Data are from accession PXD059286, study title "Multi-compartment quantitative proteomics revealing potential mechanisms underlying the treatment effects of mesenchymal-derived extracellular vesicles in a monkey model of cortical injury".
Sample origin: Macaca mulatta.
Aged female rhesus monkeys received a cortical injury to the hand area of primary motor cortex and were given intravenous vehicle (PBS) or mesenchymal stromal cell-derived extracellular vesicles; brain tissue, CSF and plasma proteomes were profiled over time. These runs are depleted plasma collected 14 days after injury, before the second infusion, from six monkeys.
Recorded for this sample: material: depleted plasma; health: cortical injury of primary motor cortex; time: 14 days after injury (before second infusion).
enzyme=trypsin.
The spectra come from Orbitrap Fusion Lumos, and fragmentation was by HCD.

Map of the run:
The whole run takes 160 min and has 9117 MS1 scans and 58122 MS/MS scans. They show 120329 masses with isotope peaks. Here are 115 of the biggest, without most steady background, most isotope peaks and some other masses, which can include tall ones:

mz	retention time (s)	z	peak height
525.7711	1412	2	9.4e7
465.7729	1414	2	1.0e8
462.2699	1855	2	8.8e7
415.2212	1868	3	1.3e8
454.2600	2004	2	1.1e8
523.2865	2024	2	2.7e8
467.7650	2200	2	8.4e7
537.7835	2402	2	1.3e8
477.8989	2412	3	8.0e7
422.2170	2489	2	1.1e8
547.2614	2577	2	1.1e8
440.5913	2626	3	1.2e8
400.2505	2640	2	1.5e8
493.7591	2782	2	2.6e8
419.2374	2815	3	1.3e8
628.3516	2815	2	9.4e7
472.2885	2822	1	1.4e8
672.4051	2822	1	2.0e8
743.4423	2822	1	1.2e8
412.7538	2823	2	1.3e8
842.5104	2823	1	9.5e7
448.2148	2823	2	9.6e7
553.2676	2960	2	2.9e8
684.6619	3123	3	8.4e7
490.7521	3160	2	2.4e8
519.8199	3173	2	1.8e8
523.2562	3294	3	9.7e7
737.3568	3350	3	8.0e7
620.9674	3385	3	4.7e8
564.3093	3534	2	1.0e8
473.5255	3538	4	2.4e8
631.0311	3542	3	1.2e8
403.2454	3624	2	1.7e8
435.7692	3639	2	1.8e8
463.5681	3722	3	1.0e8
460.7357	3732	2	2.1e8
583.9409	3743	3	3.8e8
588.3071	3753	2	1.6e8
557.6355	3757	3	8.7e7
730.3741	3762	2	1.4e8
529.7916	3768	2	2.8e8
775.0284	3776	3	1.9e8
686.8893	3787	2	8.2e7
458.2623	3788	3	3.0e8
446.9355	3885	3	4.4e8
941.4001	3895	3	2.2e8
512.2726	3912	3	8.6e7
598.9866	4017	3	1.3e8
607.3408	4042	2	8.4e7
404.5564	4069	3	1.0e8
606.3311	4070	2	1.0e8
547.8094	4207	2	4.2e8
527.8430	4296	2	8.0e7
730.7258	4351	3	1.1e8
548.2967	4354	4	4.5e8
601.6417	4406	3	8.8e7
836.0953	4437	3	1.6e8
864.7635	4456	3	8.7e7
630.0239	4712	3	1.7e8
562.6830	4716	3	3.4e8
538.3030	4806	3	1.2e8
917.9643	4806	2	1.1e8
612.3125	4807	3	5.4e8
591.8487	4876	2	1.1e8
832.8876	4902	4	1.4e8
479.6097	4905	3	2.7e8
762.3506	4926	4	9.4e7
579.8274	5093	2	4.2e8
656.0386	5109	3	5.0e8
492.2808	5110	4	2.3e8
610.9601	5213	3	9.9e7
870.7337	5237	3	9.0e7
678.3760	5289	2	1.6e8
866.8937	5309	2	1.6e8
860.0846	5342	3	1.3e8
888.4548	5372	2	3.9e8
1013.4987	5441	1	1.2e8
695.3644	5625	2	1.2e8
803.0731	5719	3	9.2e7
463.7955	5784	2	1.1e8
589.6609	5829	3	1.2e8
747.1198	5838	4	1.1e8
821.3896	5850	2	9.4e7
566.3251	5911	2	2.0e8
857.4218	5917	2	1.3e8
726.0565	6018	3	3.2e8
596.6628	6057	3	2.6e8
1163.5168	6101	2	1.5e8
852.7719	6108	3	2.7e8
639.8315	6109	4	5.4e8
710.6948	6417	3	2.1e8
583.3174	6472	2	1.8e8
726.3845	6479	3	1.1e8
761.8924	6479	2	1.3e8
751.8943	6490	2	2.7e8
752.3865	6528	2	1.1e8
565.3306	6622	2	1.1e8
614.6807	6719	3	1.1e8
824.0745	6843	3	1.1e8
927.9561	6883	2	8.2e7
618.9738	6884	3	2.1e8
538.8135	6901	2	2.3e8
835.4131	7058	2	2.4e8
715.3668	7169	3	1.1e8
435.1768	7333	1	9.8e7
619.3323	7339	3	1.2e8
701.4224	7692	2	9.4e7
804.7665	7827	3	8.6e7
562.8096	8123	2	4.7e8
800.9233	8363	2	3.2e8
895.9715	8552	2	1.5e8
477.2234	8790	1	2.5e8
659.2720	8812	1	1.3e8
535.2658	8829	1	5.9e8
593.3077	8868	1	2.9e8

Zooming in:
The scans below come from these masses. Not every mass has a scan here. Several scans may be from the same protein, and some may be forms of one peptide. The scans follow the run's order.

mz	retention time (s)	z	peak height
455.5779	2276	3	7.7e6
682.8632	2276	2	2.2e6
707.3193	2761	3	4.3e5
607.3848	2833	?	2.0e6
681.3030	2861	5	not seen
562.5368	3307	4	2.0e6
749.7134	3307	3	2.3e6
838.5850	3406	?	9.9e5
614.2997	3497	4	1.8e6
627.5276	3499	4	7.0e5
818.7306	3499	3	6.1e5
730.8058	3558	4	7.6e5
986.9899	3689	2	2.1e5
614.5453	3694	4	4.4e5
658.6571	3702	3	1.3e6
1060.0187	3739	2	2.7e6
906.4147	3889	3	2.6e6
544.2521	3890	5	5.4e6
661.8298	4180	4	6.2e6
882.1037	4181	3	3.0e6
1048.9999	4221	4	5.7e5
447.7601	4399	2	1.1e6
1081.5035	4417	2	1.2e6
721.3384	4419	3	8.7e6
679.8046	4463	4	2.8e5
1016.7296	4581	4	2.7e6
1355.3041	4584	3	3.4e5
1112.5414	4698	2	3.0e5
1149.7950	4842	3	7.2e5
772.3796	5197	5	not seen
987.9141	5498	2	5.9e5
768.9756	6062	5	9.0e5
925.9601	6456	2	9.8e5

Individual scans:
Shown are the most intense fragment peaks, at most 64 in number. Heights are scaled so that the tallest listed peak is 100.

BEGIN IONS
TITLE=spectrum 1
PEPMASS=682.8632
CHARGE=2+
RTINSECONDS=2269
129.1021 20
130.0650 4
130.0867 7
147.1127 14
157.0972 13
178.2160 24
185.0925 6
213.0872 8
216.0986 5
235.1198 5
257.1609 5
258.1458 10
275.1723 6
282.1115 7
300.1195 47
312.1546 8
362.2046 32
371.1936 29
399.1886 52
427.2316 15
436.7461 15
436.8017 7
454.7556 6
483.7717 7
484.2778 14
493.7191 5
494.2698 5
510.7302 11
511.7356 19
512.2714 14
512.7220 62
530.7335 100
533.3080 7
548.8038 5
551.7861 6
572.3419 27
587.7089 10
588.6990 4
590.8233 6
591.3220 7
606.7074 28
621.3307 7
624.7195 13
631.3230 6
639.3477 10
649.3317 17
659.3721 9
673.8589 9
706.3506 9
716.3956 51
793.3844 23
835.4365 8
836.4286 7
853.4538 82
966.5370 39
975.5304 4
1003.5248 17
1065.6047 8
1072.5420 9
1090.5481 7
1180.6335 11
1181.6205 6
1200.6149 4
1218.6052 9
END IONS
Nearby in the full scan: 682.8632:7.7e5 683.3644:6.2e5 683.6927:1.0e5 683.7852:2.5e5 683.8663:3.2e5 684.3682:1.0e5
Ranking:
#1 SPDVIHGSPISQK [very strong]
Source protein: Complement factor H (CFH, H9H3P6)
Peak annotations:
| m/z | ion |
|---|---|
| 129.1021 | y(1)-H2O |
| 130.0867 | y(1)-NH3 |
| 147.1127 | y(1) |
| 157.0972 | a(2) |
| 185.0925 | b(2) |
| 213.0872 | internal PD |
| 216.0986 | internal SQ |
| 257.1609 | y(2)-H2O |
| 258.1458 | y(2)-NH3 |
| 275.1723 | y(2) |
| 282.1115 | b(3)-H2O |
| 300.1195 | b(3) |
| 312.1546 | internal PDV |
| 362.2046 | y(3) |
| 371.1936 | a(4) |
| 399.1886 | b(4) |
| 427.2316 | y(8)++ |
| 483.7717 | y(9)++ |
| 484.2778 | a(5) |
| 512.2714 | b(5) |
| 533.3080 | y(10)++ |
| 572.3419 | y(5) |
| 590.8233 | y(11)++ |
| 591.3220 | y(11)++ isotope |
| 631.3230 | b(6)-H2O |
| 639.3477 | y(12)++ |
| 649.3317 | b(6) |
| 659.3721 | y(6) |
| 673.8589 | precursor-H2O++ |
| 706.3506 | b(7) |
| 716.3956 | y(7) |
| 793.3844 | b(8) |
| 835.4365 | y(8)-H2O |
| 836.4286 | y(8)-NH3 |
| 853.4538 | y(8) |
| 966.5370 | y(9) |
| 975.5304 | a(10) |
| 1003.5248 | b(10) |
| 1065.6047 | y(10) |
| 1072.5420 | b(11)-H2O |
| 1090.5481 | b(11) |
| 1180.6335 | y(11) |
| 1200.6149 | b(12)-H2O |
| 1218.6052 | b(12) |

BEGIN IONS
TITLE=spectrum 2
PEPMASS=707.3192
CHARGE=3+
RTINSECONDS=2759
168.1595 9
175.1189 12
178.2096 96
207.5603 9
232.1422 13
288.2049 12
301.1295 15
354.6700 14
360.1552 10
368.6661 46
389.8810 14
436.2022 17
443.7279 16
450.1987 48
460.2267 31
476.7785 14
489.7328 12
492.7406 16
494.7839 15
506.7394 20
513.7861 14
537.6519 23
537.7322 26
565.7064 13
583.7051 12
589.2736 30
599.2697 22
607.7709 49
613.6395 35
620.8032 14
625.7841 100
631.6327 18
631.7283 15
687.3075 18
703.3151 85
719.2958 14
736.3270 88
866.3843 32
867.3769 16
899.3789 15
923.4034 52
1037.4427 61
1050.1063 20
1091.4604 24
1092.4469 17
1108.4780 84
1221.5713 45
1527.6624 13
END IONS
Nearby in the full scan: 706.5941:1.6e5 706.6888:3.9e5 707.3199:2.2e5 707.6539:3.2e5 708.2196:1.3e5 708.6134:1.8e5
Ranking:
#1 KC[+57.0215]YFHYLANGYNENNGR [very strong]
Source protein: Complement factor H (CFH, H9H3P6)
Peak annotations:
| m/z | ion |
|---|---|
| 175.1189 | y(1) |
| 232.1422 | y(2) |
| 301.1295 | internal HY |
| 360.1552 | b(5)-NH3++ |
| 368.6661 | b(5)++ |
| 450.1987 | b(6)++ |
| 460.2267 | y(4) |
| 506.7394 | b(7)++ |
| 589.2736 | y(5) |
| 599.2697 | b(4) |
| 703.3151 | y(6) |
| 719.2958 | b(5)-NH3 |
| 736.3270 | b(5) |
| 866.3843 | y(7) |
| 899.3789 | b(6) |
| 923.4034 | y(8) |
| 1037.4427 | y(9) |
| 1091.4604 | y(10)-NH3 |
| 1108.4780 | y(10) |
| 1221.5713 | y(11) |

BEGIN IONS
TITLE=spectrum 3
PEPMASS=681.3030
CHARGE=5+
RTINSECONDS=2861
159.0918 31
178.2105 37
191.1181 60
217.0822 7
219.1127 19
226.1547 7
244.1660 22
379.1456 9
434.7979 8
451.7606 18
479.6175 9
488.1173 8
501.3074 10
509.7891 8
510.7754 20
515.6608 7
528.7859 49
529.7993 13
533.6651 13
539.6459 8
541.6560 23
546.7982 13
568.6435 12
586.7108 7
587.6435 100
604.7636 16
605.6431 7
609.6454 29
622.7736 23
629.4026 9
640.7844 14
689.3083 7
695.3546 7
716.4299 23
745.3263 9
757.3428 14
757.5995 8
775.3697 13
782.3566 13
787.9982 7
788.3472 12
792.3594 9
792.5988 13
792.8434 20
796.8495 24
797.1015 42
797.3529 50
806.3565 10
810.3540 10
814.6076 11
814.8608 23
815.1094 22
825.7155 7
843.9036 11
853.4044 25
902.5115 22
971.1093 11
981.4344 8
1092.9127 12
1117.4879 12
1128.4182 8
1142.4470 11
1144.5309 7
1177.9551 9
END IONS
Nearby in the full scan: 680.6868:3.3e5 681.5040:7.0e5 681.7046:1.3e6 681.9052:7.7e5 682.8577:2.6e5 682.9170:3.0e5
Ranking:
#1 FAC[+57.0215]NSGYKIEGDNEMHC[+57.0215]SEDGVWSKEKPK [strong]
Source protein: Complement factor H (CFH, H9H3P6)
Peak annotations:
| m/z | ion |
|---|---|
| 159.0918 | imm(W) |
| 191.1181 | a(2) |
| 219.1127 | b(2) |
| 226.1547 | y(2)-H2O |
| 244.1660 | y(2) |
| 379.1456 | b(3) |
| 451.7606 | y(7)++ |
| 501.3074 | y(4) |
| 529.7993 | y(9)++ |
| 629.4026 | y(5) |
| 695.3546 | y(12)++ |
| 716.4299 | y(6) |
| 775.3697 | y(13)++ |
| 787.9982 | y(20)+++ |
| 825.7155 | y(21)+++ |
| 843.9036 | y(14)++ |
| 902.5115 | y(7) |

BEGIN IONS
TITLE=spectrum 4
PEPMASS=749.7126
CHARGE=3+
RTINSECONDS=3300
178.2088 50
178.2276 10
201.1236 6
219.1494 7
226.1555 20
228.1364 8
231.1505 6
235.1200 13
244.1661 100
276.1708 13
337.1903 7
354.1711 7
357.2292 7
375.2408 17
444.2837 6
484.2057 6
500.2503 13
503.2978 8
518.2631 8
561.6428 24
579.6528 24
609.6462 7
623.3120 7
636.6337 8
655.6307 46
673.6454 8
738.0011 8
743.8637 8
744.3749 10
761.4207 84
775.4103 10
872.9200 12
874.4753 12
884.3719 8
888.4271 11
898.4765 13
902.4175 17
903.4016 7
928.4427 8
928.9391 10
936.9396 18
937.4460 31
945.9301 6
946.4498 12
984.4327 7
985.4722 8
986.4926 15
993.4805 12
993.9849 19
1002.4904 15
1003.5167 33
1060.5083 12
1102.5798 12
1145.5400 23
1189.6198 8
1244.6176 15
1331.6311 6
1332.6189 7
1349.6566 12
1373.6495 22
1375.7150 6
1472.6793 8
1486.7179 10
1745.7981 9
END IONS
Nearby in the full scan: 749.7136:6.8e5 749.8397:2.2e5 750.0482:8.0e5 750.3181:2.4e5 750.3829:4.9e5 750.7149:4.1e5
Ranking:
#1 KFVQGNTVEVSC[+57.0215]HPGYSLPK [very strong]
Source protein: Complement factor H (CFH, H9H3P6)
Peak annotations:
| m/z | ion |
|---|---|
| 201.1236 | internal TV |
| 226.1555 | y(2)-H2O |
| 228.1364 | internal VQ |
| 235.1200 | internal HP |
| 244.1661 | y(2) |
| 276.1708 | b(2) |
| 357.2292 | b(3)-H2O |
| 375.2408 | b(3) |
| 444.2837 | y(4) |
| 503.2978 | b(4) |
| 518.2631 | internal PGYSL |
| 743.8637 | b(13)++ |
| 761.4207 | y(7) |
| 775.4103 | b(7) |
| 872.9200 | y(16)++ |
| 874.4753 | b(8) |
| 898.4765 | y(8) |
| 902.4175 | b(16)++ |
| 928.4427 | y(17)-NH3++ |
| 928.9391 | y(17)-NH3++ isotope |
| 936.9396 | y(17)++ |
| 937.4460 | b(17)-NH3++ |
| 945.9301 | b(17)++ |
| 986.4926 | y(18)++ |
| 993.4805 | b(18)-H2O++ |
| 993.9849 | b(18)-NH3++ |
| 1002.4904 | b(18)++ |
| 1003.5167 | b(9) |
| 1102.5798 | b(10) |
| 1145.5400 | y(10) |
| 1189.6198 | b(11) |
| 1244.6176 | y(11) |
| 1331.6311 | b(12)-H2O |
| 1332.6189 | b(12)-NH3 |
| 1349.6566 | b(12) |
| 1373.6495 | y(12) |
| 1486.7179 | b(13) |

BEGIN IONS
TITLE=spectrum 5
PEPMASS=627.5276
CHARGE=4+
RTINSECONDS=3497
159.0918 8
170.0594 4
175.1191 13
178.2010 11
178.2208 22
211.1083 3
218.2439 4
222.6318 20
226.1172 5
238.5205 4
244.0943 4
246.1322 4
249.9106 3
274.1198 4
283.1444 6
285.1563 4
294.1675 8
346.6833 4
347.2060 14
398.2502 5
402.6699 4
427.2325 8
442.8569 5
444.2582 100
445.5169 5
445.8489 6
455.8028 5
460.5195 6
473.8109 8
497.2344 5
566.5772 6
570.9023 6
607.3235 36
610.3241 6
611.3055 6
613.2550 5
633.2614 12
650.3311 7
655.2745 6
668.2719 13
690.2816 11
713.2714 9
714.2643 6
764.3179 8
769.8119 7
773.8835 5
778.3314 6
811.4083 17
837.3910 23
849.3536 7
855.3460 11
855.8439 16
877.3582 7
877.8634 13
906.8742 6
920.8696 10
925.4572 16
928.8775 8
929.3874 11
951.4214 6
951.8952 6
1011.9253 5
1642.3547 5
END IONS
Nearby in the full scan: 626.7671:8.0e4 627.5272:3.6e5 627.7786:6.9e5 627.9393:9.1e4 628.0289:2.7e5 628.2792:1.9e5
Ranking:
#1 HRTGDEIRYQC[+57.0215]INGFYPATR plus an iron(III) ion in place of three protons (+52.911 Da), site not determined [weak]
Source protein: Complement factor H (CFH, H9H3P6), if the peptide is right
Peak annotations:
| m/z | ion |
|---|---|
| 175.1191 | y(1) |
| 222.6318 | y(4)++ |
| 285.1563 | internal ING |
| 294.1675 | b(2) |
| 347.2060 | y(3) |
| 427.2325 | y(4)-NH3 |
| 444.2582 | y(4) |
| 607.3235 | y(5) |
| 655.2745 | b(10)++ |
| 778.3314 | b(19)+++ |
| 811.4083 | y(7) |
| 877.3582 | b(14)++ |
| 877.8634 | b(14)++ isotope |
| 925.4572 | y(8) |

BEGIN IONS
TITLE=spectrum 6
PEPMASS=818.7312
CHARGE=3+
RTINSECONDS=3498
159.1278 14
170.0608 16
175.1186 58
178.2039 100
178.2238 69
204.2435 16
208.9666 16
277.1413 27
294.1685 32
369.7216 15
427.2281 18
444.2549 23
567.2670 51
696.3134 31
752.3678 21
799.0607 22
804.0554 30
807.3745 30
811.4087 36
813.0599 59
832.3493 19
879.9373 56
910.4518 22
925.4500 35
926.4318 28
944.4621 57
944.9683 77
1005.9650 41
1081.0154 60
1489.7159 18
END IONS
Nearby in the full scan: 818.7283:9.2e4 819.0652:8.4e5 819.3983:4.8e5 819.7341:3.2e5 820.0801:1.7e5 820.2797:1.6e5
Ranking:
#1 HRTGDEIRYQC[+57.0215]INGFYPATR [strong]
Source protein: Complement factor H (CFH, H9H3P6)
Peak annotations:
| m/z | ion |
|---|---|
| 175.1186 | y(1) |
| 277.1413 | b(2)-NH3 |
| 294.1685 | b(2) |
| 427.2281 | y(4)-NH3 |
| 444.2549 | y(4) |
| 567.2670 | b(5) |
| 696.3134 | b(6) |
| 811.4087 | y(7) |
| 813.0599 | precursor-NH3+++ |
| 879.9373 | y(14)++ |
| 925.4500 | y(8) |
| 944.4621 | y(15)++ |
| 944.9683 | y(15)++ isotope |
| 1005.9650 | b(16)++ |
| 1081.0154 | y(18)++ |
| 1489.7159 | y(12) |

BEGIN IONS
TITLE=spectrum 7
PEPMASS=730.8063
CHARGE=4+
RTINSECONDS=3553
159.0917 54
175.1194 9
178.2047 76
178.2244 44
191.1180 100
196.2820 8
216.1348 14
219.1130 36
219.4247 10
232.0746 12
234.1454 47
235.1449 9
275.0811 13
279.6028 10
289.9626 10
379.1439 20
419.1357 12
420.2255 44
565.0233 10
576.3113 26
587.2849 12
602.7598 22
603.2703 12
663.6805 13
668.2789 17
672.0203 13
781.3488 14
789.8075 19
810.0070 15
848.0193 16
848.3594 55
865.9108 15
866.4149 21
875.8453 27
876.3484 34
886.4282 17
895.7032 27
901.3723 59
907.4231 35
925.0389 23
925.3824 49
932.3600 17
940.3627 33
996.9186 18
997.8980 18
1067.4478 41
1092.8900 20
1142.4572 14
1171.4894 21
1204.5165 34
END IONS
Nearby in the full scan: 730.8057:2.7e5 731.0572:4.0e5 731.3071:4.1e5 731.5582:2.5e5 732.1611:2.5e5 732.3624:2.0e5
Compared with scan 3, this peptide measures about 482.28 Da lighter. Recurring here: scan 3's b(2) and b(3). Shifted by that mass, divided by the ion's charge: that scan's y(6) to 234.1454 (y(2) here), y(7) to 420.2255 (y(3) here), y(14)++ to 602.7598 (y(10)++ here).
Ranking:
#1 FAC[+57.0215]NSGYKIEGDNEMHC[+57.0215]SEDGVWSK [very strong]
Source protein: Complement factor H (CFH, H9H3P6)
Peak annotations:
| m/z | ion |
|---|---|
| 159.0917 | imm(W) |
| 191.1180 | a(2) |
| 216.1348 | y(2)-H2O |
| 219.1130 | b(2) |
| 232.0746 | internal AC[+57.0215] |
| 234.1454 | y(2) |
| 275.0811 | internal C[+57.0215]N |
| 379.1439 | b(3) |
| 419.1357 | internal C[+57.0215]NSG |
| 420.2255 | y(3) |
| 576.3113 | y(5) |
| 602.7598 | y(10)++ |
| 668.2789 | y(11)++ |
| 789.8075 | y(13)++ |
| 810.0070 | y(21)+++ |
| 848.0193 | y(22)+++ |
| 875.8453 | y(15)++ |
| 876.3484 | y(15)++ isotope |
| 901.3723 | y(23)+++ |
| 907.4231 | y(8) |
| 925.0389 | y(24)+++ |
| 925.3824 | b(24)+++ |
| 940.3627 | y(16)++ |
| 996.9186 | y(17)++ |
| 1067.4478 | y(9) |
| 1204.5165 | y(10) |

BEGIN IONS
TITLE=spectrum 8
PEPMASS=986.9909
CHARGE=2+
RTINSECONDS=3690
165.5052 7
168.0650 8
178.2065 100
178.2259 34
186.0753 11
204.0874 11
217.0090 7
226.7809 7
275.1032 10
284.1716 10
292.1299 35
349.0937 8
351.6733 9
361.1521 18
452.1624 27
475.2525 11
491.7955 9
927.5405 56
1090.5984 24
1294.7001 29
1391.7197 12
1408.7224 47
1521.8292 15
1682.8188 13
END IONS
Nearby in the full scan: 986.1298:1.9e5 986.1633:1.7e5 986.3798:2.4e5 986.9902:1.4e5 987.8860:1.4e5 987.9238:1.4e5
Ranking:
#1 YQC[+57.0215]INGFYPATRGNIAK [strong]
Source protein: Complement factor H (CFH, H9H3P6)
Peak annotations:
| m/z | ion |
|---|---|
| 275.1032 | b(2)-NH3 |
| 292.1299 | b(2) |
| 452.1624 | b(3) |
| 927.5405 | y(9) |
| 1090.5984 | y(10) |
| 1294.7001 | y(12) |
| 1391.7197 | y(13)-NH3 |
| 1408.7224 | y(13) |
| 1521.8292 | y(14) |

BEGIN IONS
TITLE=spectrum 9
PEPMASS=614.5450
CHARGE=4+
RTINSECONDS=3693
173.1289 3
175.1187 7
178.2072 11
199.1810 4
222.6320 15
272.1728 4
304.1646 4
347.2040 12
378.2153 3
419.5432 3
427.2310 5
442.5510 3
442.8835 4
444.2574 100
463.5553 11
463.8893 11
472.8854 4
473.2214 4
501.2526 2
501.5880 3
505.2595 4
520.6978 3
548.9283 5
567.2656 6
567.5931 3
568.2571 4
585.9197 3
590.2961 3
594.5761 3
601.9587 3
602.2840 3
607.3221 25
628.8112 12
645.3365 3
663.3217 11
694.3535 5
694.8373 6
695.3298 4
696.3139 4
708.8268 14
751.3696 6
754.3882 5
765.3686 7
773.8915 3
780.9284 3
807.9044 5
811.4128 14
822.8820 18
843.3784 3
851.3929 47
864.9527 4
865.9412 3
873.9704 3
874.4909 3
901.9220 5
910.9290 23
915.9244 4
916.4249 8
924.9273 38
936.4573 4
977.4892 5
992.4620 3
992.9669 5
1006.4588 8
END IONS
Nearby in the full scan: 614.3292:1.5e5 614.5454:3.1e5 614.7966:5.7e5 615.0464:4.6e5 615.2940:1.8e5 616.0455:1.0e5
Against scan 6, the neutral mass is about 0.98 Da heavier. Shared peaks include that scan's b(5), b(6), y(1), y(4) and y(7). Moved by the same mass, divided by the ion's charge: that scan's b(16)++ to 1006.4588.
Ranking:
#1 HRTGDEIRYQC[+57.0215]IN[+0.9840]GFYPATR [very strong]
Source protein: Complement factor H (CFH, H9H3P6)
Peak annotations:
| m/z | ion |
|---|---|
| 175.1187 | y(1) |
| 222.6320 | y(4)++ |
| 304.1646 | y(5)++ |
| 347.2040 | y(3) |
| 419.5432 | b(10)+++ |
| 427.2310 | y(4)-NH3 |
| 444.2574 | y(4) |
| 472.8854 | b(11)+++ |
| 473.2214 | b(11)+++ isotope |
| 548.9283 | b(13)+++ |
| 567.2656 | b(5) |
| 590.2961 | y(5)-NH3 |
| 607.3221 | y(5) |
| 628.8112 | b(10)++ |
| 696.3139 | b(6) |
| 708.8268 | b(11)++ |
| 754.3882 | y(6) |
| 765.3686 | b(12)++ |
| 811.4128 | y(7) |
| 822.8820 | b(13)++ |
| 851.3929 | b(14)++ |
| 915.9244 | b(15)-H2O++ |
| 916.4249 | b(15)-H2O++ isotope |
| 924.9273 | b(15)++ |
| 1006.4588 | b(16)++ |

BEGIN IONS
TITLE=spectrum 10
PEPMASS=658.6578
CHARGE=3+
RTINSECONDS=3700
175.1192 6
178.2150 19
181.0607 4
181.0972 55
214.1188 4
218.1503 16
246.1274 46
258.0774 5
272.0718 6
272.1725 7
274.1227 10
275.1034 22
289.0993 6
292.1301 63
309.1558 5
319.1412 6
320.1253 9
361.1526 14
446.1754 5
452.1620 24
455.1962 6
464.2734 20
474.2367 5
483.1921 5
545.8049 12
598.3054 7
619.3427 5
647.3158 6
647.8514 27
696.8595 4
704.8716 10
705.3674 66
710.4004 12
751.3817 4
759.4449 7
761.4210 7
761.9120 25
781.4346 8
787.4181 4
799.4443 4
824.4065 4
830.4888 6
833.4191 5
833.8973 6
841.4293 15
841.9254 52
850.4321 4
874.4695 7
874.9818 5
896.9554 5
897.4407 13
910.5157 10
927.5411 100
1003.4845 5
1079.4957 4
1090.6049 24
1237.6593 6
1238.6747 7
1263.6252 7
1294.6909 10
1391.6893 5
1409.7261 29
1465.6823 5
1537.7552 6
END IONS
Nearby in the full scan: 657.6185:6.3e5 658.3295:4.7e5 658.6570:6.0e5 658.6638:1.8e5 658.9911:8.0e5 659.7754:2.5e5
Compared with scan 8, this peptide measures about 0.98 Da heavier. Shared peaks include scan 8's b(2), b(3), y(9), y(10) and y(12). Moved by the same mass: scan 8's y(13) to 1409.7261.
Ranking:
#1 YQC[+57.0215]IN[+0.9840]GFYPATRGNIAK [very strong]
Source protein: Complement factor H (CFH, H9H3P6)
Peak annotations:
| m/z | ion |
|---|---|
| 218.1503 | y(2) |
| 274.1227 | b(2)-H2O |
| 275.1034 | b(2)-NH3 |
| 289.0993 | internal QC[+57.0215] |
| 292.1301 | b(2) |
| 320.1253 | internal N[+0.9840]GF |
| 446.1754 | internal C[+57.0215]IN[+0.9840]G |
| 452.1620 | b(3) |
| 464.2734 | y(9)++ |
| 483.1921 | internal N[+0.9840]GFY |
| 545.8049 | y(10)++ |
| 619.3427 | y(11)++ |
| 647.8514 | y(12)++ |
| 696.8595 | y(13)-NH3++ |
| 705.3674 | y(13)++ |
| 759.4449 | y(7) |
| 761.9120 | y(14)++ |
| 830.4888 | y(8) |
| 833.4191 | y(15)-NH3++ |
| 841.9254 | y(15)++ |
| 896.9554 | y(16)-H2O++ |
| 897.4407 | y(16)-NH3++ |
| 910.5157 | y(9)-NH3 |
| 927.5411 | y(9) |
| 1090.6049 | y(10) |
| 1237.6593 | y(11) |
| 1294.6909 | y(12) |
| 1409.7261 | y(13) |

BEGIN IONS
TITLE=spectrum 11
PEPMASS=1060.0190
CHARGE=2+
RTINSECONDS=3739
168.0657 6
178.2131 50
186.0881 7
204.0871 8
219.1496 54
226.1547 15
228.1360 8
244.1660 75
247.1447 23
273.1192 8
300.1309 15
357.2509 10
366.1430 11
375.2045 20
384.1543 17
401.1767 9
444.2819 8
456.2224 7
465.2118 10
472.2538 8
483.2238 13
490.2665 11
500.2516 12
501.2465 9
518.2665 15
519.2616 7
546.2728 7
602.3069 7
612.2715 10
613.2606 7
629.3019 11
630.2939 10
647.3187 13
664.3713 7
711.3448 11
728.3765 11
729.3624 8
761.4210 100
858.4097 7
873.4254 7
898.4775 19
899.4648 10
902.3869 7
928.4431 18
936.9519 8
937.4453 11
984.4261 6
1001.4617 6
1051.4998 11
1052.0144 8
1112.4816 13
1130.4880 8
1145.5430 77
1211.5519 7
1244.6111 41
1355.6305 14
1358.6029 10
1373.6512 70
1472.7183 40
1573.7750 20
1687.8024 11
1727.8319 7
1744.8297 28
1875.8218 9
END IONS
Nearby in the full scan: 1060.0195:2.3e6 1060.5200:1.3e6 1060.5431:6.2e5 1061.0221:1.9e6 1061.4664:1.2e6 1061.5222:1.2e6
Against scan 4, this peptide measures about 128.09 Da lighter. Recurring here: scan 4's y(2), y(4), y(7), y(8), y(10), y(11), y(12) and y(17)++. Moved by the same mass: that scan's b(3) to 247.1447 (b(2) here), b(4) to 375.2045 (b(3) here), b(7) to 647.3187 (b(6) here), b(13) to 1358.6029 (b(12) here).
Ranking:
#1 FVQGNTVEVSC[+57.0215]HPGYSLPK [very strong]
Source protein: Complement factor H (CFH, H9H3P6)
Peak annotations:
| m/z | ion |
|---|---|
| 186.0881 | internal QG |
| 219.1496 | a(2) |
| 226.1547 | y(2)-H2O |
| 228.1360 | internal VQ |
| 244.1660 | y(2) |
| 247.1447 | b(2) |
| 273.1192 | internal GNT |
| 300.1309 | internal QGN |
| 357.2509 | y(3) |
| 375.2045 | b(3) |
| 401.1767 | internal QGNT |
| 444.2819 | y(4) |
| 546.2728 | b(5) |
| 629.3019 | b(6)-H2O |
| 630.2939 | b(6)-NH3 |
| 647.3187 | b(6) |
| 664.3713 | y(6) |
| 728.3765 | b(7)-H2O |
| 729.3624 | b(7)-NH3 |
| 761.4210 | y(7) |
| 858.4097 | b(8)-NH3 |
| 898.4775 | y(8) |
| 928.4431 | y(17)-NH3++ |
| 936.9519 | y(17)++ |
| 937.4453 | y(17)++ isotope |
| 1051.4998 | precursor-NH3++ |
| 1145.5430 | y(10) |
| 1244.6111 | y(11) |
| 1355.6305 | y(12)-H2O |
| 1358.6029 | b(12) |
| 1373.6512 | y(12) |
| 1472.7183 | y(13) |
| 1573.7750 | y(14) |
| 1687.8024 | y(15) |
| 1727.8319 | y(16)-NH3 |
| 1744.8297 | y(16) |

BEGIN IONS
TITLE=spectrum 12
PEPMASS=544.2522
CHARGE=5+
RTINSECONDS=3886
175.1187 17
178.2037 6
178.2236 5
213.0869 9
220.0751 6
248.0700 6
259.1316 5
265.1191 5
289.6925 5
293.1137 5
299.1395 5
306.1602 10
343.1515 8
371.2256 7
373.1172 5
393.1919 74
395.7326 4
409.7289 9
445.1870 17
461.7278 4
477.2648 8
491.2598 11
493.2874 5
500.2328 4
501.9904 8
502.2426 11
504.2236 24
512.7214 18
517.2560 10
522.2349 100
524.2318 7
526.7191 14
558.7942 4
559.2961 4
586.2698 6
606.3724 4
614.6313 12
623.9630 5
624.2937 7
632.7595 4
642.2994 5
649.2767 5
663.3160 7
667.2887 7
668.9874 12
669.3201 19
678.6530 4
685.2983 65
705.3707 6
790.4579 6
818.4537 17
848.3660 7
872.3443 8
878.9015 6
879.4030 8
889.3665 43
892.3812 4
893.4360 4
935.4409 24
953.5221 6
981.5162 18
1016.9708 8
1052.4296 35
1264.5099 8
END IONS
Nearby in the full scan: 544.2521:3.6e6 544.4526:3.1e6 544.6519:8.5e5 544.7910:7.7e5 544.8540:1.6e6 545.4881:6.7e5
Ranking:
#1 C[+57.0215]SLRPC[+57.0215]DYPDIKHGGLYYESMR [very strong]
Source protein: Complement factor H (CFH, H9H3P6)
Peak annotations:
| m/z | ion |
|---|---|
| 175.1187 | y(1) |
| 213.0869 | internal PD |
| 220.0751 | a(2) |
| 248.0700 | b(2) |
| 259.1316 | b(4)++ |
| 265.1191 | internal YE-CO |
| 293.1137 | internal YE |
| 306.1602 | y(2) |
| 343.1515 | y(5)++ |
| 373.1172 | internal PC[+57.0215]D |
| 393.1919 | y(3) |
| 445.1870 | b(7)++ |
| 500.2328 | b(4)-NH3 |
| 504.2236 | y(4)-H2O |
| 517.2560 | b(4) |
| 522.2349 | y(4) |
| 526.7191 | b(8)++ |
| 586.2698 | b(15)+++ |
| 623.9630 | b(16)+++ |
| 624.2937 | b(16)+++ isotope |
| 632.7595 | b(10)++ |
| 667.2887 | y(5)-H2O |
| 685.2983 | y(5) |
| 848.3660 | y(6) |
| 872.3443 | b(7)-NH3 |
| 878.9015 | b(15)++ |
| 879.4030 | b(15)++ isotope |
| 889.3665 | b(7) |
| 935.4409 | b(16)++ |
| 1016.9708 | b(17)++ |
| 1052.4296 | b(8) |
| 1264.5099 | b(10) |

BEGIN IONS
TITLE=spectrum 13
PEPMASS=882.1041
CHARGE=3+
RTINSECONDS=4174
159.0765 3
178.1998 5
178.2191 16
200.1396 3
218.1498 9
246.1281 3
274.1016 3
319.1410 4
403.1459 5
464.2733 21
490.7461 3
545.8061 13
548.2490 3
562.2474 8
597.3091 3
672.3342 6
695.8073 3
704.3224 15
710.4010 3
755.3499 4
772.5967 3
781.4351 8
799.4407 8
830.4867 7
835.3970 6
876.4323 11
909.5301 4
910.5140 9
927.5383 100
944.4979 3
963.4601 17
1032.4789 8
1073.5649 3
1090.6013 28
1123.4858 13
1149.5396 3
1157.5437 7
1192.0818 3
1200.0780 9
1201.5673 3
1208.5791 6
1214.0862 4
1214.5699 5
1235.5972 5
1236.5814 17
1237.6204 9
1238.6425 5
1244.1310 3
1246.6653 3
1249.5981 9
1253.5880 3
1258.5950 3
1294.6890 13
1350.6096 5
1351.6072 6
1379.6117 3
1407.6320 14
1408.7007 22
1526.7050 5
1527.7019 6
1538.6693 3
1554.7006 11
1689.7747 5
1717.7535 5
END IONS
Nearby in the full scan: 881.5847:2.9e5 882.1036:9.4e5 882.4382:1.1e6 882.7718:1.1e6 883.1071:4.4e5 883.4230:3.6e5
Relative to scan 8, this peptide measures about 671.32 Da heavier. Recurring here: scan 8's y(9), y(10) and y(12). Shifted by that mass: scan 8's b(2) to 963.4601 (b(8) here), b(3) to 1123.4858 (b(9) here).
Ranking:
#1 TGDEIRYQC[+57.0215]INGFYPATRGNIAK [very strong]
Source protein: Complement factor H (CFH, H9H3P6)
Peak annotations:
| m/z | ion |
|---|---|
| 159.0765 | b(2) |
| 200.1396 | y(2)-H2O |
| 218.1498 | y(2) |
| 274.1016 | b(3) |
| 319.1410 | internal NGF |
| 403.1459 | b(4) |
| 464.2733 | y(9)++ |
| 545.8061 | y(10)++ |
| 562.2474 | b(9)++ |
| 597.3091 | internal PATRGN |
| 672.3342 | b(6) |
| 695.8073 | b(12)-NH3++ |
| 704.3224 | b(12)++ |
| 830.4867 | y(8) |
| 835.3970 | b(7) |
| 876.4323 | precursor-NH3+++ |
| 909.5301 | y(9)-H2O |
| 910.5140 | y(9)-NH3 |
| 927.5383 | y(9) |
| 963.4601 | b(8) |
| 1073.5649 | y(10)-NH3 |
| 1090.6013 | y(10) |
| 1123.4858 | b(9) |
| 1157.5437 | b(20)++ |
| 1208.5791 | a(10) |
| 1214.0862 | b(21)++ |
| 1236.5814 | b(10) |
| 1249.5981 | b(22)++ |
| 1294.6890 | y(12) |
| 1350.6096 | b(11) |
| 1351.6072 | b(11) isotope |
| 1407.6320 | b(12) |
| 1526.7050 | a(13) |
| 1527.7019 | a(13) isotope |
| 1554.7006 | b(13) |
| 1689.7747 | a(14) |
| 1717.7535 | b(14) |

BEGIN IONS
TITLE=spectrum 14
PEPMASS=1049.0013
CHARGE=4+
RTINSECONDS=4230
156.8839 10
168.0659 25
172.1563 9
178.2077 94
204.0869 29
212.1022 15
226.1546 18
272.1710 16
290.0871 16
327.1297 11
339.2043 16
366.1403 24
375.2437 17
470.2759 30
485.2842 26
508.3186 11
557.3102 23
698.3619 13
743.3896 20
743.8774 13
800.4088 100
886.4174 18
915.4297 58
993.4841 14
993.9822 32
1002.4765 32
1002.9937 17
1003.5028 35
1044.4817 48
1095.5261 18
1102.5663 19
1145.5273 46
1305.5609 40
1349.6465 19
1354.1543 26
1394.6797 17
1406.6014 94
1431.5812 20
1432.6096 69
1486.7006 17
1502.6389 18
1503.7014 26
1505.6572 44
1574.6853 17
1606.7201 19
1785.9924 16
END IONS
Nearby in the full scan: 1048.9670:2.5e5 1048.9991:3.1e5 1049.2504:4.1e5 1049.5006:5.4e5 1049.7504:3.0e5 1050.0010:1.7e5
Relative to scan 4, the neutral mass is about 1945.86 Da heavier. Shared peaks include that scan's b(3), b(9), b(12), b(13) and b(18)++.
Ranking:
#1 KFVQGNTVEVSC[+57.0215]HPGYSLPKEQTTVTC[+57.0215]TEN[+0.9840]GWSPTPR [strong]
Source protein: Complement factor H (CFH, H9H3P6)
Peak annotations:
| m/z | ion |
|---|---|
| 226.1546 | internal PK |
| 272.1710 | y(2) |
| 375.2437 | b(3) |
| 470.2759 | y(4) |
| 485.2842 | b(4)-H2O |
| 557.3102 | y(5) |
| 743.3896 | y(6) |
| 800.4088 | y(7) |
| 915.4297 | y(8) |
| 993.4841 | b(18)-H2O++ |
| 993.9822 | b(18)-NH3++ |
| 1002.4765 | b(18)++ |
| 1003.5028 | b(9) |
| 1044.4817 | y(9) |
| 1095.5261 | y(19)++ |
| 1145.5273 | y(10) |
| 1305.5609 | y(11) |
| 1349.6465 | b(12) |
| 1354.1543 | y(24)++ |
| 1406.6014 | y(12) |
| 1486.7006 | b(13) |
| 1505.6572 | y(13) |
| 1606.7201 | y(14) |

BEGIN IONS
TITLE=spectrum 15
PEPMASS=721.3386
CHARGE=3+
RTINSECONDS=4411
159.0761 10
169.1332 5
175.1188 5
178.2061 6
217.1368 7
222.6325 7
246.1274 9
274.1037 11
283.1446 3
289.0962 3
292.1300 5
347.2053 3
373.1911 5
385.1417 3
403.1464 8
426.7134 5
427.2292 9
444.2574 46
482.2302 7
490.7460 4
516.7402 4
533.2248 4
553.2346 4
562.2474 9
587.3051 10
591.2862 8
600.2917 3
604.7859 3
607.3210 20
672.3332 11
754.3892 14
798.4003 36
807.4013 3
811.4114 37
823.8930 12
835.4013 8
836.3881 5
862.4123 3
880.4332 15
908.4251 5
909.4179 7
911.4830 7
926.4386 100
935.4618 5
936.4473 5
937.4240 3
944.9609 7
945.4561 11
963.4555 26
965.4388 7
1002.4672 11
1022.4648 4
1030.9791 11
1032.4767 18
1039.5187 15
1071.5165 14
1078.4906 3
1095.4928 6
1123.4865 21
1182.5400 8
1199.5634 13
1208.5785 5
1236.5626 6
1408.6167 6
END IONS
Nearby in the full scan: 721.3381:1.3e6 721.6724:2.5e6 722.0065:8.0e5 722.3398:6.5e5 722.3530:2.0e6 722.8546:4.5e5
Compared with scan 9, this peptide measures about 293.16 Da lighter. The peaks in common include that scan's y(1), y(3), y(4), y(4)++, y(5), y(6) and y(7). Shifted by that mass, divided by the ion's charge: that scan's b(5) to 274.1037 (b(3) here), b(6) to 403.1464 (b(4) here), b(10)++ to 482.2302 (b(8)++ here), b(11)++ to 562.2474 (b(9)++ here).
Ranking:
#1 TGDEIRYQC[+57.0215]IN[+0.9840]GFYPATR [very strong]
Source protein: Complement factor H (CFH, H9H3P6)
Peak annotations:
| m/z | ion |
|---|---|
| 159.0761 | b(2) |
| 175.1188 | y(1) |
| 222.6325 | y(4)++ |
| 274.1037 | b(3) |
| 289.0962 | internal QC[+57.0215] |
| 292.1300 | internal YQ |
| 347.2053 | y(3) |
| 403.1464 | b(4) |
| 427.2292 | y(4)-NH3 |
| 444.2574 | y(4) |
| 482.2302 | b(8)++ |
| 562.2474 | b(9)++ |
| 607.3210 | y(5) |
| 672.3332 | b(6) |
| 754.3892 | y(6) |
| 807.4013 | a(7) |
| 811.4114 | y(7) |
| 823.8930 | y(13)++ |
| 835.4013 | b(7) |
| 880.4332 | y(14)++ |
| 908.4251 | y(8)-H2O |
| 909.4179 | y(8)-NH3 |
| 926.4386 | y(8) |
| 935.4618 | a(8) |
| 936.4473 | y(15)-NH3++ |
| 944.9609 | y(15)++ |
| 945.4561 | y(15)++ isotope |
| 963.4555 | b(8) |
| 1002.4672 | y(16)++ |
| 1022.4648 | y(17)-NH3++ |
| 1030.9791 | y(17)++ |
| 1039.5187 | y(9) |
| 1095.4928 | a(9) |
| 1123.4865 | b(9) |
| 1199.5634 | y(10) |
| 1208.5785 | a(10) |
| 1236.5626 | b(10) |
| 1408.6167 | b(12) |

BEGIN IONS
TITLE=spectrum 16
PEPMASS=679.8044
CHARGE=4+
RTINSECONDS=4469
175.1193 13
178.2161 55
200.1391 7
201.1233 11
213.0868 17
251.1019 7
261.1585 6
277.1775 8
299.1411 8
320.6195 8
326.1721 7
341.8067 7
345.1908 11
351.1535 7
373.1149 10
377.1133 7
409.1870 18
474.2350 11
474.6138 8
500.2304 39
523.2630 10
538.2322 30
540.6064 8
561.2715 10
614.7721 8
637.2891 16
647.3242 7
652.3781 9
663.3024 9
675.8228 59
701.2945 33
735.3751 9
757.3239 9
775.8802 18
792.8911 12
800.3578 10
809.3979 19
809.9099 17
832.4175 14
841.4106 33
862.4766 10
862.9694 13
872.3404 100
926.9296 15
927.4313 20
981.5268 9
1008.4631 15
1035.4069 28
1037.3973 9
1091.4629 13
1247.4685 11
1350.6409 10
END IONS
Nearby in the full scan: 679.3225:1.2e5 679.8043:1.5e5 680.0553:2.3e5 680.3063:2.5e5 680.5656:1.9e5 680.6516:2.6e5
Ranking:
#1 C[+39.9949]SLRPC[+57.0215]DYPDIKHGGLYYESM[+15.9949]R [moderate]
Source protein: Complement factor H (CFH, H9H3P6), if the peptide is right
Peak annotations:
| m/z | ion |
|---|---|
| 175.1193 | y(1) |
| 201.1233 | internal SL |
| 213.0868 | internal PD |
| 299.1411 | b(5)++ |
| 326.1721 | internal PDI |
| 345.1908 | y(3)-CH4SO |
| 351.1535 | y(5)++ |
| 409.1870 | y(3) |
| 474.2350 | y(4)-CH4SO |
| 500.2304 | b(4) |
| 538.2322 | y(4) |
| 561.2715 | y(14)+++ |
| 614.7721 | y(10)++ |
| 701.2945 | y(5) |
| 735.3751 | y(12)++ |
| 757.3239 | b(6) |
| 792.8911 | y(13)++ |
| 800.3578 | y(6)-CH4SO |
| 841.4106 | y(14)++ |
| 872.3404 | b(7) |
| 926.9296 | b(16)++ |
| 927.4313 | b(16)++ isotope |
| 1008.4631 | b(17)++ |
| 1035.4069 | b(8) |
| 1247.4685 | b(10) |

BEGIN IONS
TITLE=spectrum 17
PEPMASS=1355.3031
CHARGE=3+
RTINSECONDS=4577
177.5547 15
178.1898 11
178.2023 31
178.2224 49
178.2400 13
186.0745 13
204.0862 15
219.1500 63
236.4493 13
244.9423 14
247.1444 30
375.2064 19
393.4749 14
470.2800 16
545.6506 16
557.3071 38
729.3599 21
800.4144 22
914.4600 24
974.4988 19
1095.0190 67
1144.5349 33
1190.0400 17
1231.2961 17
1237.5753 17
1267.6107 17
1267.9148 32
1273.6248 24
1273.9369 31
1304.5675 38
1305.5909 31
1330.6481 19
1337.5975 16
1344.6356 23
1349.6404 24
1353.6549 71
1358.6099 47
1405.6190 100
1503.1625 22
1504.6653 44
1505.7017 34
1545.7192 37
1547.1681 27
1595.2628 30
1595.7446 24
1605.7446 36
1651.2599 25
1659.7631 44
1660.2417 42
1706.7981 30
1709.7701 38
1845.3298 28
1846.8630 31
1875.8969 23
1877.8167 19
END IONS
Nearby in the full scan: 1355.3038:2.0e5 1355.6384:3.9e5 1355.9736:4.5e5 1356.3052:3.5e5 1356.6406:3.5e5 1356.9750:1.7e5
Against scan 11, the neutral mass is about 1944.86 Da heavier. The peaks in common include scan 11's b(2), b(3) and b(12).
Ranking:
#1 FVQGNTVEVSC[+57.0215]HPGYSLPKEQTTVTC[+57.0215]TENGWSPTPR [strong]
Source protein: Complement factor H (CFH, H9H3P6)
Peak annotations:
| m/z | ion |
|---|---|
| 219.1500 | a(2) |
| 247.1444 | b(2) |
| 375.2064 | b(3) |
| 470.2800 | y(4) |
| 557.3071 | y(5) |
| 729.3599 | b(7)-NH3 |
| 800.4144 | y(7) |
| 914.4600 | y(8) |
| 974.4988 | b(9) |
| 1095.0190 | y(19)++ |
| 1144.5349 | y(10) |
| 1267.6107 | y(22)-H2O++ |
| 1304.5675 | y(11) |
| 1344.6356 | y(24)-H2O++ |
| 1349.6404 | precursor-NH3+++ |
| 1353.6549 | y(24)++ |
| 1358.6099 | b(12) |
| 1405.6190 | y(12) |
| 1504.6653 | y(13) |
| 1545.7192 | y(27)++ |
| 1595.2628 | y(28)++ |
| 1605.7446 | y(14) |
| 1651.2599 | y(29)-NH3++ |
| 1659.7631 | y(29)++ |
| 1706.7981 | y(15) |
| 1845.3298 | y(33)++ |
| 1875.8969 | b(17) |

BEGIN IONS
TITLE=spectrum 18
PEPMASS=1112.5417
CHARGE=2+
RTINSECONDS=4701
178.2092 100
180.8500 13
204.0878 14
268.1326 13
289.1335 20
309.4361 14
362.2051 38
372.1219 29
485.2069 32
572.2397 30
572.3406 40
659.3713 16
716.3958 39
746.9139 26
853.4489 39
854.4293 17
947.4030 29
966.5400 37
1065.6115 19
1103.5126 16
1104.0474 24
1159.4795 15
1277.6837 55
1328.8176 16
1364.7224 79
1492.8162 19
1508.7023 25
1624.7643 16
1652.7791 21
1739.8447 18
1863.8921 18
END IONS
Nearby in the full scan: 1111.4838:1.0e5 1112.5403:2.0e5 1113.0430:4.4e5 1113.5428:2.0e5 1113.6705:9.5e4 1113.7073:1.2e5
Compared with scan 1, the neutral mass is about 859.36 Da heavier. Shared peaks include that scan's y(3), y(5), y(6), y(7), y(8), y(9) and y(10). Shifted by that mass: that scan's b(3) to 1159.4795 (b(10) here), b(6) to 1508.7023 (b(13) here).
Ranking:
#1 C[+39.9949]VEISC[+57.0215]KSPDVIHGSPISQK [moderate]
Source protein: Complement factor H (CFH, H9H3P6), if the peptide is right
Peak annotations:
| m/z | ion |
|---|---|
| 289.1335 | internal C[+57.0215]K |
| 362.2051 | y(3) |
| 372.1219 | b(3) |
| 485.2069 | b(4) |
| 572.2397 | b(5) |
| 572.3406 | y(5) |
| 659.3713 | y(6) |
| 716.3958 | y(7) |
| 746.9139 | y(14)++ |
| 853.4489 | y(8) |
| 947.4030 | b(8) |
| 966.5400 | y(9) |
| 1065.6115 | y(10) |
| 1104.0474 | precursor-NH3++ |
| 1159.4795 | b(10) |
| 1277.6837 | y(12) |
| 1364.7224 | y(13) |
| 1492.8162 | y(14) |
| 1508.7023 | b(13) |

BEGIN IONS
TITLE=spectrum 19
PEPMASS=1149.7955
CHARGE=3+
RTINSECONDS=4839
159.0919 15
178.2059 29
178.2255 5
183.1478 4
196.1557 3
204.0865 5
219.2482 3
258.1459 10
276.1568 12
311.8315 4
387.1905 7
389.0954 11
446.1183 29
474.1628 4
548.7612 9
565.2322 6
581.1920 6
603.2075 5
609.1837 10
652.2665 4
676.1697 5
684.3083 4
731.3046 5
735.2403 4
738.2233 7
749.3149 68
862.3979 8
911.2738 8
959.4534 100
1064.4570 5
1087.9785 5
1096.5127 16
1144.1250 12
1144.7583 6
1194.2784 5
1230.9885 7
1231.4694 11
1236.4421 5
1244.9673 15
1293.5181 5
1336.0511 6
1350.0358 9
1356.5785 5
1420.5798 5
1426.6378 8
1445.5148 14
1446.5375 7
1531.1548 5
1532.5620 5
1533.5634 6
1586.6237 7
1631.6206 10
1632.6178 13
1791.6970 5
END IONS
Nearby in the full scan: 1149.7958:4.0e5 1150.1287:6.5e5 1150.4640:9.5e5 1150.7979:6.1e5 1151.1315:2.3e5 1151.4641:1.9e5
Ranking:
#1 C[+57.0215]N[-17.0265]MGYEYSERGDSVC[+57.0215]TESGWHPLPSC[+57.0215]EEK [moderate]
Source protein: Complement factor H (CFH, H9H3P6), if the peptide is right
Peak annotations:
| m/z | ion |
|---|---|
| 159.0919 | imm(W) |
| 258.1459 | y(2)-H2O |
| 276.1568 | y(2) |
| 387.1905 | y(3)-H2O |
| 389.0954 | b(3) |
| 446.1183 | b(4) |
| 548.7612 | y(9)++ |
| 565.2322 | y(4) |
| 603.2075 | internal PSC[+57.0215]EE |
| 609.1837 | b(5) |
| 652.2665 | y(5) |
| 684.3083 | internal PLPSC[+57.0215]E |
| 731.3046 | y(6)-H2O |
| 738.2233 | b(6) |
| 749.3149 | y(6) |
| 862.3979 | y(7) |
| 959.4534 | y(8) |
| 1087.9785 | y(19)++ |
| 1096.5127 | y(9) |
| 1144.1250 | precursor-NH3+++ |
| 1236.4421 | b(21)-NH3++ |
| 1244.9673 | b(21)++ |
| 1350.0358 | b(23)++ |
| 1426.6378 | y(12) |
| 1445.5148 | b(12) |
| 1532.5620 | b(13) |
| 1533.5634 | b(13) isotope |
| 1586.6237 | b(27)++ |
| 1631.6206 | b(14) |
| 1632.6178 | b(14) isotope |

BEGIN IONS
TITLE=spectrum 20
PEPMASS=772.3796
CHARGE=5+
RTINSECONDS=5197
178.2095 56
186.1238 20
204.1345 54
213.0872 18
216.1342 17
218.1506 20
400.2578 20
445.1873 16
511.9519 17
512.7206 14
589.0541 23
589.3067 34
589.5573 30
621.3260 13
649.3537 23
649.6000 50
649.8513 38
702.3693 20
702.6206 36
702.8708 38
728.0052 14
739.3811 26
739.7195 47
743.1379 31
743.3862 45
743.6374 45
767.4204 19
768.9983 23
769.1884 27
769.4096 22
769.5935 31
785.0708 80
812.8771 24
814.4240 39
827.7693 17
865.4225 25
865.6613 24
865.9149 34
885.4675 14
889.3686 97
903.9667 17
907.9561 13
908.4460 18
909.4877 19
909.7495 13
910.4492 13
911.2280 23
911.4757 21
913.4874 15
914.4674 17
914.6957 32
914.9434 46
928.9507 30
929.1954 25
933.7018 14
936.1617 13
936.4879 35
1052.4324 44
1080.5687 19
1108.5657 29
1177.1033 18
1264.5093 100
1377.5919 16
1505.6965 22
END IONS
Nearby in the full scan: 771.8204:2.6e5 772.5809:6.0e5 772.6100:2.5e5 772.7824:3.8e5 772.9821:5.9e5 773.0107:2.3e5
Against scan 12, the neutral mass is about 1140.64 Da heavier. Shared peaks include scan 12's b(7), b(7)++, b(8) and b(10). Shifted by that mass, divided by the ion's charge: scan 12's y(5)++ to 913.4874 (y(15)++ here).
Ranking:
#1 C[+57.0215]SLRPC[+57.0215]DYPDIKHGGLYYESMRRPYFPVPVGK [strong]
Source protein: Complement factor H (CFH, H9H3P6)
Peak annotations:
| m/z | ion |
|---|---|
| 186.1238 | y(2)-H2O |
| 204.1345 | y(2) |
| 400.2578 | y(4) |
| 445.1873 | b(7)++ |
| 511.9519 | y(13)+++ |
| 739.3811 | y(19)+++ |
| 739.7195 | y(19)+++ isotope |
| 767.4204 | y(13)++ |
| 785.0708 | y(20)+++ |
| 812.8771 | b(13)-H2O++ |
| 827.7693 | y(21)+++ |
| 889.3686 | b(7) |
| 913.4874 | y(15)++ |
| 936.1617 | y(24)+++ |
| 936.4879 | y(24)+++ isotope |
| 1052.4324 | b(8) |
| 1108.5657 | y(19)++ |
| 1177.1033 | y(20)++ |
| 1264.5093 | b(10) |
| 1377.5919 | b(11) |
| 1505.6965 | b(12) |

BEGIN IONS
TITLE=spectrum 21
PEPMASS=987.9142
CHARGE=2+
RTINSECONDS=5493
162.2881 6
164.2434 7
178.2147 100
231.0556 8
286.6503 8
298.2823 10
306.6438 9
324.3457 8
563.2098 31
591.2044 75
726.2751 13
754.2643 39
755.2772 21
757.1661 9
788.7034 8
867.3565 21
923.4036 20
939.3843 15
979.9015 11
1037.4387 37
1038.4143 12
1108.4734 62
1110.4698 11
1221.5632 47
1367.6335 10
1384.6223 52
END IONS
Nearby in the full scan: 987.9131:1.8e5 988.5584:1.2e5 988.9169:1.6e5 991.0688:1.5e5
Ranking:
#1 C[+39.9949]YFHYLANGYNENNGR [very weak]
Source protein: Complement factor H (CFH, H9H3P6), if the peptide is right
Peak annotations:
| m/z | ion |
|---|---|
| 563.2098 | a(4) |
| 591.2044 | b(4) |
| 726.2751 | a(5) |
| 754.2643 | b(5) |
| 867.3565 | b(6) |
| 923.4036 | y(8) |
| 1037.4387 | y(9) |
| 1108.4734 | y(10) |
| 1221.5632 | y(11) |
| 1384.6223 | y(12) |

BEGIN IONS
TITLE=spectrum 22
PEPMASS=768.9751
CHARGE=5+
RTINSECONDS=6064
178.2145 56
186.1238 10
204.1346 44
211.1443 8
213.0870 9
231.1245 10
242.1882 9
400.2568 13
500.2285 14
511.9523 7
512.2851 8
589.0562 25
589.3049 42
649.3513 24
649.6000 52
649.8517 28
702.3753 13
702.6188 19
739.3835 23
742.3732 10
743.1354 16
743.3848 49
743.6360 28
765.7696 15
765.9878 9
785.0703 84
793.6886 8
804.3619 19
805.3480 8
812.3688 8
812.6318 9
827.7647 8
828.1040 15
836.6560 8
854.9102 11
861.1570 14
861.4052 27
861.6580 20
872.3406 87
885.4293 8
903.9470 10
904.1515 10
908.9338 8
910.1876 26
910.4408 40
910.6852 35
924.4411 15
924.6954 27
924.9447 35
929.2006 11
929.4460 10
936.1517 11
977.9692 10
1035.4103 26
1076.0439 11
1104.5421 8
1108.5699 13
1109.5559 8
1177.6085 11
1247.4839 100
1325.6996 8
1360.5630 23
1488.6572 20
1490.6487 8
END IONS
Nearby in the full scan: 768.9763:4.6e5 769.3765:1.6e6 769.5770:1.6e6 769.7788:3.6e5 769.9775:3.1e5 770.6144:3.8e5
Ranking:
#1 C[+39.9949]SLRPC[+57.0215]DYPDIKHGGLYYESMRRPYFPVPVGK [very weak]
Source protein: Complement factor H (CFH, H9H3P6), if the peptide is right
Peak annotations:
| m/z | ion |
|---|---|
| 186.1238 | y(2)-H2O |
| 204.1346 | y(2) |
| 400.2568 | y(4) |
| 500.2285 | b(4) |
| 511.9523 | y(13)+++ |
| 512.2851 | y(13)+++ isotope |
| 739.3835 | y(19)+++ |
| 785.0703 | y(20)+++ |
| 804.3619 | b(13)-H2O++ |
| 827.7647 | y(21)+++ |
| 828.1040 | y(21)+++ isotope |
| 872.3406 | b(7) |
| 936.1517 | y(24)+++ |
| 1035.4103 | b(8) |
| 1108.5699 | y(19)++ |
| 1247.4839 | b(10) |
| 1360.5630 | b(11) |
| 1488.6572 | b(12) |

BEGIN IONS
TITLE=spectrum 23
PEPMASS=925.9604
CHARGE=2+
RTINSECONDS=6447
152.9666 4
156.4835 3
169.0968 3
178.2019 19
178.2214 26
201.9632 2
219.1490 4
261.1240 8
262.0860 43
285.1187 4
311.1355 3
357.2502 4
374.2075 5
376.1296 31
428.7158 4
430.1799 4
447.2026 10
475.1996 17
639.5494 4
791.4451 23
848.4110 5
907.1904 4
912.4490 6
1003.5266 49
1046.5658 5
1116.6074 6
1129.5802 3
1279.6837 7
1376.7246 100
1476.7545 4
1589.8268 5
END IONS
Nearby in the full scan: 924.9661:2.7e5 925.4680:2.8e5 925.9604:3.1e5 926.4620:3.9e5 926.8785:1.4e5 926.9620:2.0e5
Ranking:
#1 TC[+57.0215]NVPYIPN[+0.9840]GVYSPLR [strong]
Source protein: Complement factor H (CFH, H9H3P6)
Peak annotations:
| m/z | ion |
|---|---|
| 261.1240 | internal PY |
| 262.0860 | b(2) |
| 374.2075 | internal PYI |
| 376.1296 | b(3) |
| 447.2026 | a(4) |
| 475.1996 | b(4) |
| 791.4451 | y(7) |
| 1003.5266 | y(9) |
| 1116.6074 | y(10) |
| 1279.6837 | y(11) |
| 1376.7246 | y(12) |
| 1589.8268 | y(14) |

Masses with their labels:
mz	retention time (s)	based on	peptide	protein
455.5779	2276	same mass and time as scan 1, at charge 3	SPDVIHGSPISQK	CFH
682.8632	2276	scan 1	SPDVIHGSPISQK	CFH
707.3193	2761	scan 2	KC[+57.0215]YFHYLANGYNENNGR	CFH
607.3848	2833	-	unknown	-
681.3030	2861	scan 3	FAC[+57.0215]NSGYKIEGDNEMHC[+57.0215]SEDGVWSKEKPK	CFH
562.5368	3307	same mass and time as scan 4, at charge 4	KFVQGNTVEVSC[+57.0215]HPGYSLPK	CFH
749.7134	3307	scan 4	KFVQGNTVEVSC[+57.0215]HPGYSLPK	CFH
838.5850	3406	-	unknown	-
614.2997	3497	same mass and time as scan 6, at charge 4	HRTGDEIRYQC[+57.0215]INGFYPATR	CFH
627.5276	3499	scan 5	HRTGDEIRYQC[+57.0215]INGFYPATR with an iron(III) ion in place of three protons (+52.911 Da) (unlocalised) (only a guess)	CFH, if the peptide is right
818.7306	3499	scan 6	HRTGDEIRYQC[+57.0215]INGFYPATR	CFH
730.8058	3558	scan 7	FAC[+57.0215]NSGYKIEGDNEMHC[+57.0215]SEDGVWSK	CFH
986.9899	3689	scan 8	YQC[+57.0215]INGFYPATRGNIAK	CFH
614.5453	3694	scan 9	HRTGDEIRYQC[+57.0215]IN[+0.9840]GFYPATR	CFH
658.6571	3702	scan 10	YQC[+57.0215]IN[+0.9840]GFYPATRGNIAK	CFH
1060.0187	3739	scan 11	FVQGNTVEVSC[+57.0215]HPGYSLPK	CFH
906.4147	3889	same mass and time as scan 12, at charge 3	C[+57.0215]SLRPC[+57.0215]DYPDIKHGGLYYESMR	CFH
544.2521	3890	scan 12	C[+57.0215]SLRPC[+57.0215]DYPDIKHGGLYYESMR	CFH
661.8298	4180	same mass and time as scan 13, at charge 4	TGDEIRYQC[+57.0215]INGFYPATRGNIAK	CFH
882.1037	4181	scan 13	TGDEIRYQC[+57.0215]INGFYPATRGNIAK	CFH
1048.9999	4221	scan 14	KFVQGNTVEVSC[+57.0215]HPGYSLPKEQTTVTC[+57.0215]TEN[+0.9840]GWSPTPR	CFH
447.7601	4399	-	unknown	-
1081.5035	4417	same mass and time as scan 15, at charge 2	TGDEIRYQC[+57.0215]IN[+0.9840]GFYPATR	CFH
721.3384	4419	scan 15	TGDEIRYQC[+57.0215]IN[+0.9840]GFYPATR	CFH
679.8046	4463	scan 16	C[+39.9949]SLRPC[+57.0215]DYPDIKHGGLYYESM[+15.9949]R (uncertain)	CFH, if the peptide is right
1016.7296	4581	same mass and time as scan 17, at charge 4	FVQGNTVEVSC[+57.0215]HPGYSLPKEQTTVTC[+57.0215]TENGWSPTPR	CFH
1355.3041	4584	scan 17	FVQGNTVEVSC[+57.0215]HPGYSLPKEQTTVTC[+57.0215]TENGWSPTPR	CFH
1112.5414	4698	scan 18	C[+39.9949]VEISC[+57.0215]KSPDVIHGSPISQK (uncertain)	CFH, if the peptide is right
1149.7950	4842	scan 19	C[+57.0215]N[-17.0265]MGYEYSERGDSVC[+57.0215]TESGWHPLPSC[+57.0215]EEK (uncertain)	CFH, if the peptide is right
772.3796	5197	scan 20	C[+57.0215]SLRPC[+57.0215]DYPDIKHGGLYYESMRRPYFPVPVGK	CFH
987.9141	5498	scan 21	C[+39.9949]YFHYLANGYNENNGR (only a guess)	CFH, if the peptide is right
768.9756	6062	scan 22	C[+39.9949]SLRPC[+57.0215]DYPDIKHGGLYYESMRRPYFPVPVGK (only a guess)	CFH, if the peptide is right
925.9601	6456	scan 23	TC[+57.0215]NVPYIPN[+0.9840]GVYSPLR	CFH

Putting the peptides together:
- Scans 1, 2, 3, 4, 6, 7, 8, 9, 10, 11, 12, 13, 14, 15, 17, 20 and 23: 15 peptides of Complement factor H (CFH, H9H3P6). These scans cover residues 176-204, 212-224, 266-281, 284-308, 320-351 and 388-441 of its 1235 residues. Scans 5, 16, 18, 19, 21 and 22 may belong here too.